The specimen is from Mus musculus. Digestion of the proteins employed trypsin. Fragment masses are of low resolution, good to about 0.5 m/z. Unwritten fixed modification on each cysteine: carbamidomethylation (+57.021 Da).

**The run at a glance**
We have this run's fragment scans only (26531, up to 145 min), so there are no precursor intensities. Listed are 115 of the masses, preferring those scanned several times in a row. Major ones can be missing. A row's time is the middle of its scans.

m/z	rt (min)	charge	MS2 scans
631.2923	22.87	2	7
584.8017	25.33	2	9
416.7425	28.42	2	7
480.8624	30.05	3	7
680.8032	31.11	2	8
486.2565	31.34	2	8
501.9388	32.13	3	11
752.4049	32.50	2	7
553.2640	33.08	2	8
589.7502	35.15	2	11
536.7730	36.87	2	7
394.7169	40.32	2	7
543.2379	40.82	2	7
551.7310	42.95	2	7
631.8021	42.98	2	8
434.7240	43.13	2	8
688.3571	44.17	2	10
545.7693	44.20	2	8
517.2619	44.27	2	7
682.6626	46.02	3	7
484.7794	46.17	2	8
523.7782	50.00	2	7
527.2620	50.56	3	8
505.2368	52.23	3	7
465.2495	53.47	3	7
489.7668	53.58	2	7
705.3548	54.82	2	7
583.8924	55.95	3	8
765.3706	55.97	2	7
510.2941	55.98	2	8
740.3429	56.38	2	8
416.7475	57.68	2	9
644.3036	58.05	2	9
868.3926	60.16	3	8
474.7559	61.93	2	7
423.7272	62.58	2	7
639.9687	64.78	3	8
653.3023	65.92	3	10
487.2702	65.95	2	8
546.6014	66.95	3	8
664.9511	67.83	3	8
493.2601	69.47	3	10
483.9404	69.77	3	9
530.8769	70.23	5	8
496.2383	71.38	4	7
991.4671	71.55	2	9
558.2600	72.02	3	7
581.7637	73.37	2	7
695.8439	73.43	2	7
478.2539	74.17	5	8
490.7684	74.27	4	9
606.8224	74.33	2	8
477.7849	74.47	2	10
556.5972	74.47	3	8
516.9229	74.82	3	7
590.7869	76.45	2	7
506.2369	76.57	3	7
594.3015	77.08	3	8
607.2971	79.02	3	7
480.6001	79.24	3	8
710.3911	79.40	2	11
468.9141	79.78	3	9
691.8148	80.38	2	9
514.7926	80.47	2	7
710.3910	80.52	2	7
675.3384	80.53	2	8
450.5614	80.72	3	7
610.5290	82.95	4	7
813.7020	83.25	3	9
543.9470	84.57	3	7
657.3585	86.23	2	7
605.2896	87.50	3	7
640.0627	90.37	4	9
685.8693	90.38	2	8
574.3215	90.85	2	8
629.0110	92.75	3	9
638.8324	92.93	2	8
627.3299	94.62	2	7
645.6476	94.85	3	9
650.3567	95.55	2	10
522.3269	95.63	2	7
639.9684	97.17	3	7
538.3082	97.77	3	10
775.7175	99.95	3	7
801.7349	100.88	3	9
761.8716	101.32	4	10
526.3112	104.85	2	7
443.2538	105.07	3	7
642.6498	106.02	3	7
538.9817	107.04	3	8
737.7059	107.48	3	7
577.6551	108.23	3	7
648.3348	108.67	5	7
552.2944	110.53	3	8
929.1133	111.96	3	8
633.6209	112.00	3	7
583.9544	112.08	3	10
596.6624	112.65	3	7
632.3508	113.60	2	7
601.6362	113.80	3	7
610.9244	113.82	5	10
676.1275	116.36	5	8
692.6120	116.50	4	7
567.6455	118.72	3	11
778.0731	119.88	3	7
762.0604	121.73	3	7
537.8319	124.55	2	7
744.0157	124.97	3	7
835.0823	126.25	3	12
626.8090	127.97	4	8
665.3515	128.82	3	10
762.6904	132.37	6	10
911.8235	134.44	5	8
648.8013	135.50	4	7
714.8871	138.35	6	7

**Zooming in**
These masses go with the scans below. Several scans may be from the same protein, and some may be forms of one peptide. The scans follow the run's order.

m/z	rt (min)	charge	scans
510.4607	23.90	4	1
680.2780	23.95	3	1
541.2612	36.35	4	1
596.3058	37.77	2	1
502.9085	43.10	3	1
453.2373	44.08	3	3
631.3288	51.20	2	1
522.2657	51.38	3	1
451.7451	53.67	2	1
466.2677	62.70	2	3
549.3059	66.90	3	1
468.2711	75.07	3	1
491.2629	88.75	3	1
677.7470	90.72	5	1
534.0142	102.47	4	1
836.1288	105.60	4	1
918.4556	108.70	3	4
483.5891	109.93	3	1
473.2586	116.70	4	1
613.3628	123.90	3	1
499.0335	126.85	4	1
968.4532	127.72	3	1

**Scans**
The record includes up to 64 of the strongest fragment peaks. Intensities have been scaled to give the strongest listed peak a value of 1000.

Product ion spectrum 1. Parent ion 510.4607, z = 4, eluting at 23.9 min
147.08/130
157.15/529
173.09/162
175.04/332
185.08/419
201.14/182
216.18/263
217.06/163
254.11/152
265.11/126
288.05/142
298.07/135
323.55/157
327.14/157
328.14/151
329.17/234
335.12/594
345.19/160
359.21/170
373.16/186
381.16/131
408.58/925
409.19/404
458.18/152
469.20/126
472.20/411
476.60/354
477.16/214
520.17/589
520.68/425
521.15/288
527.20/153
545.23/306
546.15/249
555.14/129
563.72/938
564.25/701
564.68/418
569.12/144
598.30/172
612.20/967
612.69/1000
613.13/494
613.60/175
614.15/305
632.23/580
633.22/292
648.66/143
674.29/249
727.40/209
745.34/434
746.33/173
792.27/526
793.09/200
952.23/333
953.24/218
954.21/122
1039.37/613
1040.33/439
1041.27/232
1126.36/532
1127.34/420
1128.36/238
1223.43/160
Call: LSKESEAAPSSCCCHCR (0.99)
Protein: Selenoprotein P (Selenop, P70274)
Fragment matches: 175.04: y(1); 335.12: y(2); 472.20: y(3); 632.23: y(4); 792.27: y(5); 952.23: y(6); 476.60: y(6)++; 1039.37: y(7); 520.17: y(7)++; 1126.36: y(8); 563.72: y(8)++; 1223.43: y(9); 612.69: y(9)++; 201.14: b(2); 329.17: b(3); 458.18: b(4); 545.23: b(5); 674.29: b(6); 745.34: b(7); 373.16: b(7)++; 409.19: b(8)++; 569.12: b(15)+++; 157.15: y(1)-H2O; 527.20: b(5)-H2O; 727.40: b(7)-H2O; 173.09: a(2); 633.22: y(4) 13C; 746.33: b(7) 13C; 793.09: y(5) 13C; 953.24: y(6) 13C; 1040.33: y(7) 13C; 1127.34: y(8) 13C

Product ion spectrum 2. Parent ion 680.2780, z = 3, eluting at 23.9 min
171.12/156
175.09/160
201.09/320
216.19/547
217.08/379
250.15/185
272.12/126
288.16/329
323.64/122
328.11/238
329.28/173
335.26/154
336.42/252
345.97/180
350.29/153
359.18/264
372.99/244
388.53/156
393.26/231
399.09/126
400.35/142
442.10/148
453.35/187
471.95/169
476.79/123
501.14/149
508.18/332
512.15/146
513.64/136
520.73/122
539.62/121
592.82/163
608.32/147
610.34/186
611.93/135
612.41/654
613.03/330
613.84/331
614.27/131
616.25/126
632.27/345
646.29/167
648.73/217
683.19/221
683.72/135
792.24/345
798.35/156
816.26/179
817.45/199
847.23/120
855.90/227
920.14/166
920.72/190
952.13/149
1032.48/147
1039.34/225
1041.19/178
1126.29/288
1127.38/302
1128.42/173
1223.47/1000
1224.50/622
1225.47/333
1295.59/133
The same neutral mass as scan 1, in a different charge state and at about the same time. The peaks in common include that scan's y(2), y(4), y(5), y(6)++, y(7), y(8), y(9) and y(9)++.
Call: LSKESEAAPSSCCCHCR (0.99)
Protein: Selenoprotein P (Selenop, P70274)
Fragment matches: 175.09: y(1); 335.26: y(2); 632.27: y(4); 792.24: y(5); 476.79: y(6)++; 1039.34: y(7); 1126.29: y(8); 1223.47: y(9); 612.41: y(9)++; 683.19: y(11)++; 855.90: y(14)++; 920.14: y(15)++; 613.84: y(15)+++; 201.09: b(2); 816.26: b(8); 798.35: b(8)-H2O; 646.29: a(6); 1224.50: y(9) 13C

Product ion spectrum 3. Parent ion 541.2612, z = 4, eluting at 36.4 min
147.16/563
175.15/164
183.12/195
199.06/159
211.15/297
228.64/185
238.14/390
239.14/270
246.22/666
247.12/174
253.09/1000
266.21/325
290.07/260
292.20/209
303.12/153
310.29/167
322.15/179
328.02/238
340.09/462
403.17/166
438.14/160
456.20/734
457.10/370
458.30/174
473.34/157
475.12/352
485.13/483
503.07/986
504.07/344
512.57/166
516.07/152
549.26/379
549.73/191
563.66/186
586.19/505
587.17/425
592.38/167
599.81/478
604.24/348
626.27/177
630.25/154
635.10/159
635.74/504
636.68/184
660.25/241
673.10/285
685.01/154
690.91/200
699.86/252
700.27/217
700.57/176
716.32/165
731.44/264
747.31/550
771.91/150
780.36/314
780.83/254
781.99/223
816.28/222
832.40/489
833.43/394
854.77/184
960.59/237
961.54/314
Call: unidentified

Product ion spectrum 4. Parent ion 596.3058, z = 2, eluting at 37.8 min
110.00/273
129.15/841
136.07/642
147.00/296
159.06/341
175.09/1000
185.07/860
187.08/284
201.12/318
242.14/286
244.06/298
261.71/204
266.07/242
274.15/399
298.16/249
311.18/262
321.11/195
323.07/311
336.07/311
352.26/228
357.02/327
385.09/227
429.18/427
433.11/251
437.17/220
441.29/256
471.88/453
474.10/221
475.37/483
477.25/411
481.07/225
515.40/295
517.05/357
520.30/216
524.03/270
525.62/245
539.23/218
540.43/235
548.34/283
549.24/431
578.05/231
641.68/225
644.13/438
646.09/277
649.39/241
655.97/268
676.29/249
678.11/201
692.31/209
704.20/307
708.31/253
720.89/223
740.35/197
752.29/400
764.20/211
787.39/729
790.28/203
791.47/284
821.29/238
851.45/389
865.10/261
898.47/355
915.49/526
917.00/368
Call: no confident match

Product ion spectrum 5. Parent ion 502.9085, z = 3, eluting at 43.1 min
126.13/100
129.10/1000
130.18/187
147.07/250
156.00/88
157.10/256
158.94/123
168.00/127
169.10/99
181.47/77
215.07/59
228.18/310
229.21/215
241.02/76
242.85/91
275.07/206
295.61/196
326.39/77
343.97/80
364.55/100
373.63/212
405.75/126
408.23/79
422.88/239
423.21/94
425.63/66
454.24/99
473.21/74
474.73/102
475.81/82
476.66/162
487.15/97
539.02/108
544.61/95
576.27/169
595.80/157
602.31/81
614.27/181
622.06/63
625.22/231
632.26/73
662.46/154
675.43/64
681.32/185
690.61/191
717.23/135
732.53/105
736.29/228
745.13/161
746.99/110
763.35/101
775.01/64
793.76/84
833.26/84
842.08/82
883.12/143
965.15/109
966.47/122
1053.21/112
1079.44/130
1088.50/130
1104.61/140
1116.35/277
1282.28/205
Call: QKVQEMVDSN[Deamidated]EAK (0.25) / Q[Deamidated]KVQEMVDSNEAK (0.10) / QKVQ[Deamidated]EMVDSNEAK (0.10)
Localization is not certain.
Protein: GTPase-activating protein and VPS9 domain-containing protein 1 (Gapvd1, Q6PAR5), if the peptide is right
Fragment matches (top candidate): 147.07: y(1); 763.35: y(7); 576.27: y(10)++; 242.85: b(4)++; 129.10: b(2)++ or y(1)-H2O

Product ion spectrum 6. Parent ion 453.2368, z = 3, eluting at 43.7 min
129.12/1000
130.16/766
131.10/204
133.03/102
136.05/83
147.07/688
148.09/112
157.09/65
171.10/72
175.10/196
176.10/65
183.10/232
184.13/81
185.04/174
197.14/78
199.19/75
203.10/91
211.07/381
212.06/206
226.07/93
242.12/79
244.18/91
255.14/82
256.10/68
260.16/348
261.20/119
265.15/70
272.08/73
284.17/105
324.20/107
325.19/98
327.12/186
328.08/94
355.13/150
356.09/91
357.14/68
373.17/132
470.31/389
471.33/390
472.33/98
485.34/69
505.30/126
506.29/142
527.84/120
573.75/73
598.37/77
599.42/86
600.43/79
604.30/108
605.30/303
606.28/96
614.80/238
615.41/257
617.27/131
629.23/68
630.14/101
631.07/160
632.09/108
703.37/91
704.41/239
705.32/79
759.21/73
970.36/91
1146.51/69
Call: no confident match

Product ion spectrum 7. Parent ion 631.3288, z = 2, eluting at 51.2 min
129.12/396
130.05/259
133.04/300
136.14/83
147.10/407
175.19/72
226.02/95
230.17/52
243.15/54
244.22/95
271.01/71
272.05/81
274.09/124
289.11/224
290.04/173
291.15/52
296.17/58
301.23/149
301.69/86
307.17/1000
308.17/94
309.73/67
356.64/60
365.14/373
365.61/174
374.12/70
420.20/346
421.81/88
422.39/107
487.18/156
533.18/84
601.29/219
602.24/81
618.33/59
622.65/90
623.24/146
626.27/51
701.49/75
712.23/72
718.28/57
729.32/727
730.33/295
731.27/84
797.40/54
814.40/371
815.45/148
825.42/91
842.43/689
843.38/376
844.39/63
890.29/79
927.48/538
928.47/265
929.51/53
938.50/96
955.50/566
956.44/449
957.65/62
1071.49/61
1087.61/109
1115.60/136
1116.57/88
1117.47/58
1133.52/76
Call: RGCINQLLCK (0.99)
Protein: Selenoprotein P (Selenop, P70274)
Fragment matches: 147.10: y(1); 307.17: y(2); 420.20: y(3); 533.18: y(4); 374.12: b(3); 487.18: b(4); 601.29: b(5); 301.23: b(5)++; 729.32: b(6); 365.14: b(6)++; 842.43: b(7); 421.81: b(7)++; 955.50: b(8); 1115.60: b(9); 289.11: y(2)-H2O; 712.23: b(6)-NH3; 825.42: b(7)-NH3; 938.50: b(8)-NH3; 129.12: a(1); 622.65: precursor-H2O++; 602.24: b(5) 13C; 730.33: b(6) 13C; 843.38: b(7) 13C; 1116.57: b(9) 13C

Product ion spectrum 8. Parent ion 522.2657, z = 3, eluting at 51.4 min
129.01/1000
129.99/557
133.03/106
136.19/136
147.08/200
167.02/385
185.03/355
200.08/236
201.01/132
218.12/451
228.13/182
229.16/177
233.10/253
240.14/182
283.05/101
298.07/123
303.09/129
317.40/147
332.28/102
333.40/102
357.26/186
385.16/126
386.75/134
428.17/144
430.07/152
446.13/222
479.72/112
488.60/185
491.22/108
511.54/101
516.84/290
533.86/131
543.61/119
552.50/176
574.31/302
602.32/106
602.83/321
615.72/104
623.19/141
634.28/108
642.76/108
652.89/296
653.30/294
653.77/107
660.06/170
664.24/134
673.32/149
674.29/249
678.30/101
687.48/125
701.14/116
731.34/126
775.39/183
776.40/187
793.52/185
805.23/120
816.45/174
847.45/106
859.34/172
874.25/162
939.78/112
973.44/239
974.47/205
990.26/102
Call: EMTCRDVVKEVAK (0.99)
Protein: Proteasome subunit alpha type-3 (Psma3, O70435)
Fragment matches: 147.08: y(1); 218.12: y(2); 574.31: y(5); 673.32: y(6); 386.75: y(7)++; 602.32: y(10)++; 652.89: y(11)++; 678.30: b(5); 674.29: b(11)++; 129.01: y(1)-H2O; 200.08: y(2)-H2O; 973.44: b(8)-H2O; 233.10: a(2)

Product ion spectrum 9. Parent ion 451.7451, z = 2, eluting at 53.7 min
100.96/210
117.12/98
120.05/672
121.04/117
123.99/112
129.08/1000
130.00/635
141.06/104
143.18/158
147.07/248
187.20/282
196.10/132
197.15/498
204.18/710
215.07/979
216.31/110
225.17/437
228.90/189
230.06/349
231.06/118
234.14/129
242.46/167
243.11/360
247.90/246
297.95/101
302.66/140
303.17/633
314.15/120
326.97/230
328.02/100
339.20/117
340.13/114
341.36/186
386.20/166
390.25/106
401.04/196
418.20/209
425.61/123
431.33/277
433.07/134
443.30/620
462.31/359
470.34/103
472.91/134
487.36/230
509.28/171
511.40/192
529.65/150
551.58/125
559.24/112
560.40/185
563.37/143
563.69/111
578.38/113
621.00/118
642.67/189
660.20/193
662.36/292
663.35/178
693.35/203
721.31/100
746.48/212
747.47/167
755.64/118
Call: IEELDVGK (0.80)
Protein: Type II inositol 1,4,5-trisphosphate 5-phosphatase (Inpp5b, Q8K337), if the peptide is right
Fragment matches: 147.07: y(1); 204.18: y(2); 303.17: y(3); 418.20: y(4); 660.20: y(6); 243.11: b(2); 129.08: y(1)-H2O; 225.17: b(2)-H2O; 215.07: a(2)

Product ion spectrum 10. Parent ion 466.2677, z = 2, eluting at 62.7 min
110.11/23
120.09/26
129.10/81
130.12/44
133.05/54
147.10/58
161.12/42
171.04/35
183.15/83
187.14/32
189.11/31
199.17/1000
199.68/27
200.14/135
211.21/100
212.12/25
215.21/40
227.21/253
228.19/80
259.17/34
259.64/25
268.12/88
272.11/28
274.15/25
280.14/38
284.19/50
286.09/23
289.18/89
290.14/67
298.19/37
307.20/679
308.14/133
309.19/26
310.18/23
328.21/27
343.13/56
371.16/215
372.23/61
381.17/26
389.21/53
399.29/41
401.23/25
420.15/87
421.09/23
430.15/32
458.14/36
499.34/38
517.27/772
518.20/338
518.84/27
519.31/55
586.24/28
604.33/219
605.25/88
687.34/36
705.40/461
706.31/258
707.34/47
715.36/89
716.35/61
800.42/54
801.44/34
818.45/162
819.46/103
Call: ILTSPLCK (0.99)
Protein: Uteroglobin (Scgb1a1, Q06318)
Fragment matches: 147.10: y(1); 307.20: y(2); 420.15: y(3); 517.27: y(4); 259.17: y(4)++; 604.33: y(5); 705.40: y(6); 818.45: y(7); 227.21: b(2); 328.21: b(3); 129.10: y(1)-H2O; 289.18: y(2)-H2O; 586.24: y(5)-H2O; 687.34: y(6)-H2O; 800.42: y(7)-H2O; 199.17: a(2); 421.09: y(3) 13C; 518.20: y(4) 13C; 605.25: y(5) 13C; 706.31: y(6) 13C; 819.46: y(7) 13C

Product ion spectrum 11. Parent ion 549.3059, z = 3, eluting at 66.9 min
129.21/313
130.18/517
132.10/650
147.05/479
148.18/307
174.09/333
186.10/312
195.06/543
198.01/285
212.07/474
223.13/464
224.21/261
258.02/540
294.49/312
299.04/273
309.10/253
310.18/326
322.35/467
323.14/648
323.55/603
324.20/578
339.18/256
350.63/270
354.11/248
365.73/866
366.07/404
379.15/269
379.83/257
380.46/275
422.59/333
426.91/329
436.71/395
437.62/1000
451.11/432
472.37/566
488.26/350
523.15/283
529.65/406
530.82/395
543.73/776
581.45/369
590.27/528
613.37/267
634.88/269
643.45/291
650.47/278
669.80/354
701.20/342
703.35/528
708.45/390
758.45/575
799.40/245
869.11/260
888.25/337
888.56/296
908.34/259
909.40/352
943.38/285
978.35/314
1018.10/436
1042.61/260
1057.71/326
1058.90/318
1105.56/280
Call: HIAEHGLNAITQTIK (0.99)
Protein: Hepatic triacylglycerol lipase (Lipc, P27656)
Fragment matches: 147.05: y(1); 590.27: y(5); 703.35: y(6); 888.56: y(8); 529.65: y(10)++; 451.11: b(4); 323.14: b(6)++; 379.83: b(7)++; 436.71: b(8)++; 943.38: b(9); 472.37: b(9)++; 643.45: b(12)++; 223.13: a(2)

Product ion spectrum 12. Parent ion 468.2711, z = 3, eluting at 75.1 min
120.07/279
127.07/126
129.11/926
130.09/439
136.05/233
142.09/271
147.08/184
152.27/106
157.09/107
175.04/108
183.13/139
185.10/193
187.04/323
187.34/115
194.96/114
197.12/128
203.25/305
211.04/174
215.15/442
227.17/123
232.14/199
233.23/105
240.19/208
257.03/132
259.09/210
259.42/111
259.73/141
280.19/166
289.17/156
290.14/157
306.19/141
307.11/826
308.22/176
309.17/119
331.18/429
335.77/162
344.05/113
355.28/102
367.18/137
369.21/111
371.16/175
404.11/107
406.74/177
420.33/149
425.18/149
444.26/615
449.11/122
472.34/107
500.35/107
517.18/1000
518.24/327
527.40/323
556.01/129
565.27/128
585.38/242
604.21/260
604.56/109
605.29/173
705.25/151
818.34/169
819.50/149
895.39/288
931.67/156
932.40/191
Compared with scan 10, this peptide measures about 471.27 Da heavier. The peaks in common include that scan's y(1), y(2), y(3), y(4), y(4)++, y(5), y(6) and y(7).
Call: LTEKILTSPLCK (0.99)
Protein: Uteroglobin (Scgb1a1, Q06318)
Fragment matches: 147.08: y(1); 307.11: y(2); 420.33: y(3); 517.18: y(4); 259.09: y(4)++; 604.21: y(5); 705.25: y(6); 818.34: y(7); 215.15: b(2); 472.34: b(4); 585.38: b(5); 129.11: y(1)-H2O; 197.12: b(2)-H2O; 187.04: a(2); 444.26: b(8)++ or a(4); 518.24: y(4) 13C

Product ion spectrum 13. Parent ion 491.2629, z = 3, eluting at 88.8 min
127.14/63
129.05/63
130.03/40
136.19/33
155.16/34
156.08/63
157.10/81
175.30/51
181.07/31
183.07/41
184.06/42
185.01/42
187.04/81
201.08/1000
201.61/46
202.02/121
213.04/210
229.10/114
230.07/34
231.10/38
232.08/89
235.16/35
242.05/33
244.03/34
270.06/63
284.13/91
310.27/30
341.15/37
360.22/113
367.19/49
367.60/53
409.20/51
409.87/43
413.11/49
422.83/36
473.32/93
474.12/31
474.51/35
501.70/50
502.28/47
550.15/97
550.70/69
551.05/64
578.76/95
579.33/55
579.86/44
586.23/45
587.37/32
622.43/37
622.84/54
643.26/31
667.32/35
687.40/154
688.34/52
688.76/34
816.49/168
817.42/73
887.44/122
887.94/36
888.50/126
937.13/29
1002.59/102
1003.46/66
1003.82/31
Call: DLSGPDAETLLKGR (0.99)
Protein: Tyrosine-protein phosphatase non-receptor type 6 (Ptpn6, P29351)
Fragment matches: 232.08: y(2); 360.22: y(3); 473.32: y(4); 687.40: y(6); 816.49: y(7); 887.44: y(8); 1002.59: y(9); 550.15: y(10)++; 578.76: y(11)++; 622.43: y(12)++; 229.10: b(2); 187.04: b(4)++; 157.10: y(1)-H2O; 201.08: a(2); 474.12: y(4) 13C; 688.34: y(6) 13C; 817.42: y(7) 13C; 1003.46: y(9) 13C

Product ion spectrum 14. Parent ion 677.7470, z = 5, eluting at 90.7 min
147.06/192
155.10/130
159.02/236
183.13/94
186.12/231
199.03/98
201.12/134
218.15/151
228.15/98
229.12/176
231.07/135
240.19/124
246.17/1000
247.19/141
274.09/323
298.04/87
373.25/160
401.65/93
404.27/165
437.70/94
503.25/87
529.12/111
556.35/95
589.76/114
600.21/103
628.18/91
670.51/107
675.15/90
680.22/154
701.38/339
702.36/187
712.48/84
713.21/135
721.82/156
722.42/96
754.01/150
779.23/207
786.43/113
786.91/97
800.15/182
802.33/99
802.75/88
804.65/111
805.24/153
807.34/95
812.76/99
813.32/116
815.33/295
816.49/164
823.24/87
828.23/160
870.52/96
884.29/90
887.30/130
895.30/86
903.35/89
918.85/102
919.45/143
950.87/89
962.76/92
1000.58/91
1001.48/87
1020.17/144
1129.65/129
Call: unidentified

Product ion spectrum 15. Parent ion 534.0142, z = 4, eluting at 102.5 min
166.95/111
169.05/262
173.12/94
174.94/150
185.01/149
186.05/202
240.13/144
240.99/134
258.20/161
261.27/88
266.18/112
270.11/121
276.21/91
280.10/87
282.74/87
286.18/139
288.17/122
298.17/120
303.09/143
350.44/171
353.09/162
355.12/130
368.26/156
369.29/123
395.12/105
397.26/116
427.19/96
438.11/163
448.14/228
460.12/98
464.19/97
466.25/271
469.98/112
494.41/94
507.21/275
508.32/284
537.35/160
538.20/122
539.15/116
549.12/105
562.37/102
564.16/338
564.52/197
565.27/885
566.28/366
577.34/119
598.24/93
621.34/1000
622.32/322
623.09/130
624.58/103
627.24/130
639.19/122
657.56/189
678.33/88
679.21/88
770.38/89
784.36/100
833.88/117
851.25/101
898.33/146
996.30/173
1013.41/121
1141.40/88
Call: APPSIVLGQEQDNYGGGFQR (0.99)
Protein: Serum amyloid P-component (Apcs, P12246)
Fragment matches: 174.94: y(1); 303.09: y(2); 507.21: y(4); 564.16: y(5); 282.74: y(5)++; 621.34: y(6); 784.36: y(7); 898.33: y(8); 1013.41: y(9); 1141.40: y(10); 169.05: b(2); 266.18: b(3); 353.09: b(4); 466.25: b(5); 565.27: b(6); 678.33: b(7); 566.28: b(6) 13C; 622.32: y(6) 13C

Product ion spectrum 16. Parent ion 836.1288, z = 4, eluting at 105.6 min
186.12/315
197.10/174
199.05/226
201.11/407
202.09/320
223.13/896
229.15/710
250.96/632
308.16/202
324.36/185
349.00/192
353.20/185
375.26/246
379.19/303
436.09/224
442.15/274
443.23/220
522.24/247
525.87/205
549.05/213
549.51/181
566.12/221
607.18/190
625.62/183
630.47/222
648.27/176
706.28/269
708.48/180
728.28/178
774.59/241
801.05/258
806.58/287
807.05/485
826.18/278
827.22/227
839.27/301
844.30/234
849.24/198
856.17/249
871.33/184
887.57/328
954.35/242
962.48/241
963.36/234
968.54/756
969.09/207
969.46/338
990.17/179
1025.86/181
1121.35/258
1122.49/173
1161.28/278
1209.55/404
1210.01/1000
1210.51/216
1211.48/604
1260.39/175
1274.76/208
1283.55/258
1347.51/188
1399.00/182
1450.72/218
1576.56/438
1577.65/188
Call: SYGQLDIFPTQDTYHPMSEYPTYHTHGR (0.99)
Protein: Mucin-1 (Muc1, Q02496)
Fragment matches: 607.18: y(5); 871.33: y(7); 968.54: y(8); 1260.39: y(10); 1347.51: y(11); 1161.28: y(19)++; 774.59: y(19)+++; 1210.01: y(20)++; 1283.55: y(21)++; 250.96: b(2); 308.16: b(3); 436.09: b(4); 806.58: b(14)-H2O++; 223.13: a(2)

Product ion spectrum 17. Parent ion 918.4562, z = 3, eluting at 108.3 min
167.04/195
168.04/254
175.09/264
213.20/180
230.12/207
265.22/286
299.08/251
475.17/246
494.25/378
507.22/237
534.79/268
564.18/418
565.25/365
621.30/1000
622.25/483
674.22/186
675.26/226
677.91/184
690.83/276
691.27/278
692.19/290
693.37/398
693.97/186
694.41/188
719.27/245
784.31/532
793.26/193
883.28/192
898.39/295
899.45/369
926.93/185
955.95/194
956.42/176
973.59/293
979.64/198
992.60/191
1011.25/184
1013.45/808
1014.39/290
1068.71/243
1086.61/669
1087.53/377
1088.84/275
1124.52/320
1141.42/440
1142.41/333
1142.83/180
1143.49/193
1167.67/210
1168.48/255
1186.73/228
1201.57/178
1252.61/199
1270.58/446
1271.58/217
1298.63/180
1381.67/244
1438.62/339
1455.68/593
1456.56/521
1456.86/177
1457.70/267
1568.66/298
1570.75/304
Compared with scan 15, the neutral mass is about 620.32 Da heavier. Recurring here: that scan's y(1), y(4), y(5), y(7), y(8), y(9) and y(10). Shifted by that mass: that scan's b(4) to 973.59 (b(9) here), b(5) to 1086.61 (b(10) here), b(7) to 1298.63 (b(12) here).
Call: EYTVKAPPSIVLGQEQDNYGGGFQR (0.99)
Protein: Serum amyloid P-component (Apcs, P12246)
Fragment matches: 175.09: y(1); 507.22: y(4); 564.18: y(5); 784.31: y(7); 898.39: y(8); 1013.45: y(9); 1141.42: y(10); 1270.58: y(11); 1455.68: y(13); 1568.66: y(14); 692.19: b(6); 973.59: b(9); 1086.61: b(10); 1298.63: b(12); 1124.52: b(21)++; 690.83: y(12)-H2O++; 719.27: y(13)-H2O++; 475.17: b(4)-H2O; 674.22: b(6)-H2O; 675.26: b(6)-NH3; 956.42: b(9)-NH3; 1167.67: b(11)-H2O; 265.22: a(2); 621.30: y(6) or b(5); 1014.39: y(9) 13C; 1087.53: b(10) 13C; 1142.41: y(10) 13C; 1271.58: y(11) 13C; 1456.56: y(13) 13C

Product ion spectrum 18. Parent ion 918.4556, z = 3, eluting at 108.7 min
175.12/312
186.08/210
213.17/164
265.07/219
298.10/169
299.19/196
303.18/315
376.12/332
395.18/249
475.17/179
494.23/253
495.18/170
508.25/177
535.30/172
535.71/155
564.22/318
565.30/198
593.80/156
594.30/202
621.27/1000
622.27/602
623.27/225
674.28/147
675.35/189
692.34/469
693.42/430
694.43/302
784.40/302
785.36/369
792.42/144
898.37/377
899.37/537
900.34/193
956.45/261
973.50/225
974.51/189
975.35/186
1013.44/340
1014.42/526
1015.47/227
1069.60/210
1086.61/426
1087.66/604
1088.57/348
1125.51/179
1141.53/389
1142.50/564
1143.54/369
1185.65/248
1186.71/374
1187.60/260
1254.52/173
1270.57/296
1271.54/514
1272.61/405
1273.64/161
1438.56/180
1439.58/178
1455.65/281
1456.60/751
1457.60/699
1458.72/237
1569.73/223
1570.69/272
Same precursor as scan 17 and at about the same time. The peaks in common include that scan's y(1), y(5), y(7), y(8), y(9), y(10), y(11) and y(13).
Call: EYTVKAPPSIVLGQEQDNYGGGFQR (0.99)
Protein: Serum amyloid P-component (Apcs, P12246)
Fragment matches: 175.12: y(1); 303.18: y(2); 564.22: y(5); 784.40: y(7); 898.37: y(8); 1013.44: y(9); 1141.53: y(10); 1270.57: y(11); 1455.65: y(13); 692.34: b(6); 395.18: b(7)++; 973.50: b(9); 1086.61: b(10); 1185.65: b(11); 593.80: b(11)++; 1438.56: y(13)-NH3; 376.12: b(3)-H2O; 475.17: b(4)-H2O; 674.28: b(6)-H2O; 675.35: b(6)-NH3; 956.45: b(9)-NH3; 1069.60: b(10)-NH3; 265.07: a(2); 621.27: y(6) or b(5); 1439.58: y(13)-NH3 13C

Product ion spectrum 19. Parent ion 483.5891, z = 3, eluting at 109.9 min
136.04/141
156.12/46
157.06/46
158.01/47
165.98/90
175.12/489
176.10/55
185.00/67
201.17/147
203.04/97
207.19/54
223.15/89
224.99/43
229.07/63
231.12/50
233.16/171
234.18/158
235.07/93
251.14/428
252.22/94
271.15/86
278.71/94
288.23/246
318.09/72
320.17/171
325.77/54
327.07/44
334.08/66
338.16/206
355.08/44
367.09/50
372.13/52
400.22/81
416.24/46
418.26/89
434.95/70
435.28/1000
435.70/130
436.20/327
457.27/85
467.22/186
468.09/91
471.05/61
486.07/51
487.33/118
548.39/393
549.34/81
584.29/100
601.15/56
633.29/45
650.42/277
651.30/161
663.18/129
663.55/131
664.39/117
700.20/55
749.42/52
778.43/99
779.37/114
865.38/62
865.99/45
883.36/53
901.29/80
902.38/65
Call: LHSFVSDDIFLR (0.99)
Protein: Glycogen phosphorylase, liver form (Pygl, Q9ET01)
Fragment matches: 175.12: y(1); 288.23: y(2); 435.28: y(3); 548.39: y(4); 778.43: y(6); 865.38: y(7); 251.14: b(2); 338.16: b(3); 584.29: b(5); 901.29: b(8); 271.15: y(2)-NH3; 418.26: y(3)-NH3; 233.16: b(2)-H2O; 320.17: b(3)-H2O; 467.22: b(4)-H2O; 883.36: b(8)-H2O; 223.15: a(2); 457.27: a(4); 549.34: y(4) 13C

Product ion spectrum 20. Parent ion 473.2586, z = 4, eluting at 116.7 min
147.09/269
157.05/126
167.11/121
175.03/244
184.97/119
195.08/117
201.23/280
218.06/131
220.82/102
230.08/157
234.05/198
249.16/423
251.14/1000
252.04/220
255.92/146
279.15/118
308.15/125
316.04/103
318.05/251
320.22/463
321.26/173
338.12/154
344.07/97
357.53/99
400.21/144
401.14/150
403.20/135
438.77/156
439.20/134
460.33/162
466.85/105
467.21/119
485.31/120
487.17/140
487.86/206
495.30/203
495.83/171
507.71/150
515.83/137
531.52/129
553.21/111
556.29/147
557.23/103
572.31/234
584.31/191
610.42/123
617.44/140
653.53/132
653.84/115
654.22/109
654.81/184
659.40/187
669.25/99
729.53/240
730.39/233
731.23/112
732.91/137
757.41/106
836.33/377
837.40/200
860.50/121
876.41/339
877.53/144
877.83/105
Relative to scan 19, the neutral mass is about 441.26 Da heavier. Recurring here: that scan's b(2), b(3) and b(5). Moved by the same mass: scan 19's y(2) to 729.53 (y(6) here), y(3) to 876.41 (y(7) here).
Call: LHSFVSDDIFLREIAK (0.99)
Protein: Glycogen phosphorylase, liver form (Pygl, Q9ET01)
Fragment matches: 147.09: y(1); 218.06: y(2); 460.33: y(4); 729.53: y(6); 876.41: y(7); 495.30: y(8)++; 610.42: y(10)++; 653.84: y(11)++; 251.14: b(2); 338.12: b(3); 485.31: b(4); 584.31: b(5); 507.71: b(9)++; 320.22: b(3)-H2O; 467.21: b(4)-H2O; 556.29: a(5); 877.53: y(7) 13C

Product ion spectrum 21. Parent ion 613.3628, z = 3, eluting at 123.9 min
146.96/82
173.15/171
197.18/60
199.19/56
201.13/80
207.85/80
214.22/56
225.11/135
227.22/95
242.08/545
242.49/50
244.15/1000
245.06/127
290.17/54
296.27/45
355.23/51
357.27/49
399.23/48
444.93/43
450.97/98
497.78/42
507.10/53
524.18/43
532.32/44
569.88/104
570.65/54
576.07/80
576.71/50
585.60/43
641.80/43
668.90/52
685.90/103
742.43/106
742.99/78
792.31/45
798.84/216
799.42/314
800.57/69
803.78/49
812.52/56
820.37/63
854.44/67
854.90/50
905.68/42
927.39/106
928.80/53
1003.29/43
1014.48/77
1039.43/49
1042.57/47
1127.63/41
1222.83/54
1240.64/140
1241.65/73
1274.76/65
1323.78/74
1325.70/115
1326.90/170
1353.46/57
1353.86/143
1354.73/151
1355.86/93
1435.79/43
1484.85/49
Call: LQILSLRDNDLISLPK (0.90)
Fragment matches: 146.96: y(1); 244.15: y(2); 357.27: y(3); 1014.48: y(9); 685.90: y(12)++; 742.43: y(13)++; 799.42: y(14)++; 242.08: b(2); 355.23: b(3); 227.22: y(2)-NH3; 569.88: y(15)-H2O+++; 225.11: b(2)-NH3; 214.22: a(2)

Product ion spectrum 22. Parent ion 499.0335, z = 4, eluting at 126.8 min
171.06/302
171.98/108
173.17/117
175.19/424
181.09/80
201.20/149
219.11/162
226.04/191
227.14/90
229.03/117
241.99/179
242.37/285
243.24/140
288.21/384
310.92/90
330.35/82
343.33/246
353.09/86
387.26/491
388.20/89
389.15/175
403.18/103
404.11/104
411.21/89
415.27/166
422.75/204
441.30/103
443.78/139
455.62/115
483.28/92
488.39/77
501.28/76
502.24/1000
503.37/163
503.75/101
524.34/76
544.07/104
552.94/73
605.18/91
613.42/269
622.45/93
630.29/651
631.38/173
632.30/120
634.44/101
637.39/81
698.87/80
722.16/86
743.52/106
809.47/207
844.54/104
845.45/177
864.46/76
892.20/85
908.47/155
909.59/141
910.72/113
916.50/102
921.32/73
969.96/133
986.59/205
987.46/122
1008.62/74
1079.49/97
Call: LKQEYFVVAATLQDVIR (0.99)
Protein: Glycogen phosphorylase, liver form (Pygl, Q9ET01)
Fragment matches: 175.19: y(1); 288.21: y(2); 387.26: y(3); 502.24: y(4); 630.29: y(5); 743.52: y(6); 844.54: y(7); 422.75: y(7)++; 986.59: y(9); 242.37: b(2); 809.47: b(6); 908.47: b(7); 613.42: y(5)-NH3; 388.20: y(3) 13C; 503.37: y(4) 13C; 631.38: y(5) 13C; 987.46: y(9) 13C

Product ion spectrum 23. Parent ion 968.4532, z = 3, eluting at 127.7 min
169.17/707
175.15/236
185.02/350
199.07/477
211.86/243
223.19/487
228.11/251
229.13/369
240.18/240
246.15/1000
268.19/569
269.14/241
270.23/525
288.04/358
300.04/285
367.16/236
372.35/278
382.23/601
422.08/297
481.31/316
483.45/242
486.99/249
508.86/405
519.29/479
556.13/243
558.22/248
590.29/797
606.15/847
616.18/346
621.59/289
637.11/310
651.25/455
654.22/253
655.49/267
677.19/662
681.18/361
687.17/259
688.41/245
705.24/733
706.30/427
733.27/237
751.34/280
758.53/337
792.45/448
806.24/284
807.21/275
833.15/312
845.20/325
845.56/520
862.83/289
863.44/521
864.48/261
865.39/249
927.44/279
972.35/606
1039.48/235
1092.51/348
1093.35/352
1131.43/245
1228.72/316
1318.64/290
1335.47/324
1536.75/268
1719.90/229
Call: SPYEEVSAGN[Deamidated]GSSSLSYTNPAVVTTSANL (0.60)
Protein: Mucin-1 (Muc1, Q02496), if the peptide is right
Fragment matches: 246.15: y(2); 972.35: y(10); 185.02: b(2); 792.45: b(7); 863.44: b(8); 1092.51: b(11); 677.19: b(14)++; 228.11: y(2)-H2O; 300.04: y(3)-NH3; 606.15: y(6) or b(5); 687.17: b(6)-H2O or y(7)-H2O; 705.24: y(7) or b(6); 864.48: b(8) 13C

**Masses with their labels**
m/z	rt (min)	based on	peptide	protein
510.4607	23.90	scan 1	LSKESEAAPSSCCCHCR	Selenop
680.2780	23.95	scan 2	LSKESEAAPSSCCCHCR	Selenop
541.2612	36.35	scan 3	unknown	-
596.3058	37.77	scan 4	unknown	-
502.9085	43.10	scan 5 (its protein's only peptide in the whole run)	QKVQEMVDSN[Deamidated]EAK (only a guess)	Gapvd1, if the peptide is right (rests on one peptide)
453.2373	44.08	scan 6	unknown	-
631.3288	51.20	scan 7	RGCINQLLCK	Selenop
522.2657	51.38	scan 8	EMTCRDVVKEVAK	Psma3
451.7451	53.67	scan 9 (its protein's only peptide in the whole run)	IEELDVGK (uncertain)	Inpp5b, if the peptide is right (rests on one peptide)
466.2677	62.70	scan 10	ILTSPLCK	Scgb1a1
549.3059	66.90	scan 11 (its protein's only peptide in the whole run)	HIAEHGLNAITQTIK	Lipc (rests on one peptide)
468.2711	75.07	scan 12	LTEKILTSPLCK	Scgb1a1
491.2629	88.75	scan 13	DLSGPDAETLLKGR	Ptpn6
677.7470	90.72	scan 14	unknown	-
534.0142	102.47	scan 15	APPSIVLGQEQDNYGGGFQR	Apcs
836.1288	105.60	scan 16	SYGQLDIFPTQDTYHPMSEYPTYHTHGR	Muc1
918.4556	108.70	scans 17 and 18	EYTVKAPPSIVLGQEQDNYGGGFQR	Apcs
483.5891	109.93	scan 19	LHSFVSDDIFLR	Pygl
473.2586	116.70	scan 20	LHSFVSDDIFLREIAK	Pygl
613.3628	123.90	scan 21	LQILSLRDNDLISLPK	-
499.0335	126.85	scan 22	LKQEYFVVAATLQDVIR	Pygl
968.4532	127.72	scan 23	SPYEEVSAGN[Deamidated]GSSSLSYTNPAVVTTSANL (uncertain)	Muc1, if the peptide is right

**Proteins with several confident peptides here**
- Scans 1, 2 and 7: 2 peptides of Selenoprotein P (Selenop, P70274). These scans cover residues 279-305 of its 380 residues.
- Scans 10 and 12: 2 peptides of Uteroglobin (Scgb1a1, Q06318). These scans cover residues 80-91 of its 96 residues.
- Scans 15, 17 and 18: 2 peptides of Serum amyloid P-component (Apcs, P12246). These scans cover residues 142-166 of its 224 residues.
- Scans 19, 20 and 22: 3 peptides of Glycogen phosphorylase, liver form (Pygl, Q9ET01). These scans cover residues 294-310 and 522-537 of its 850 residues.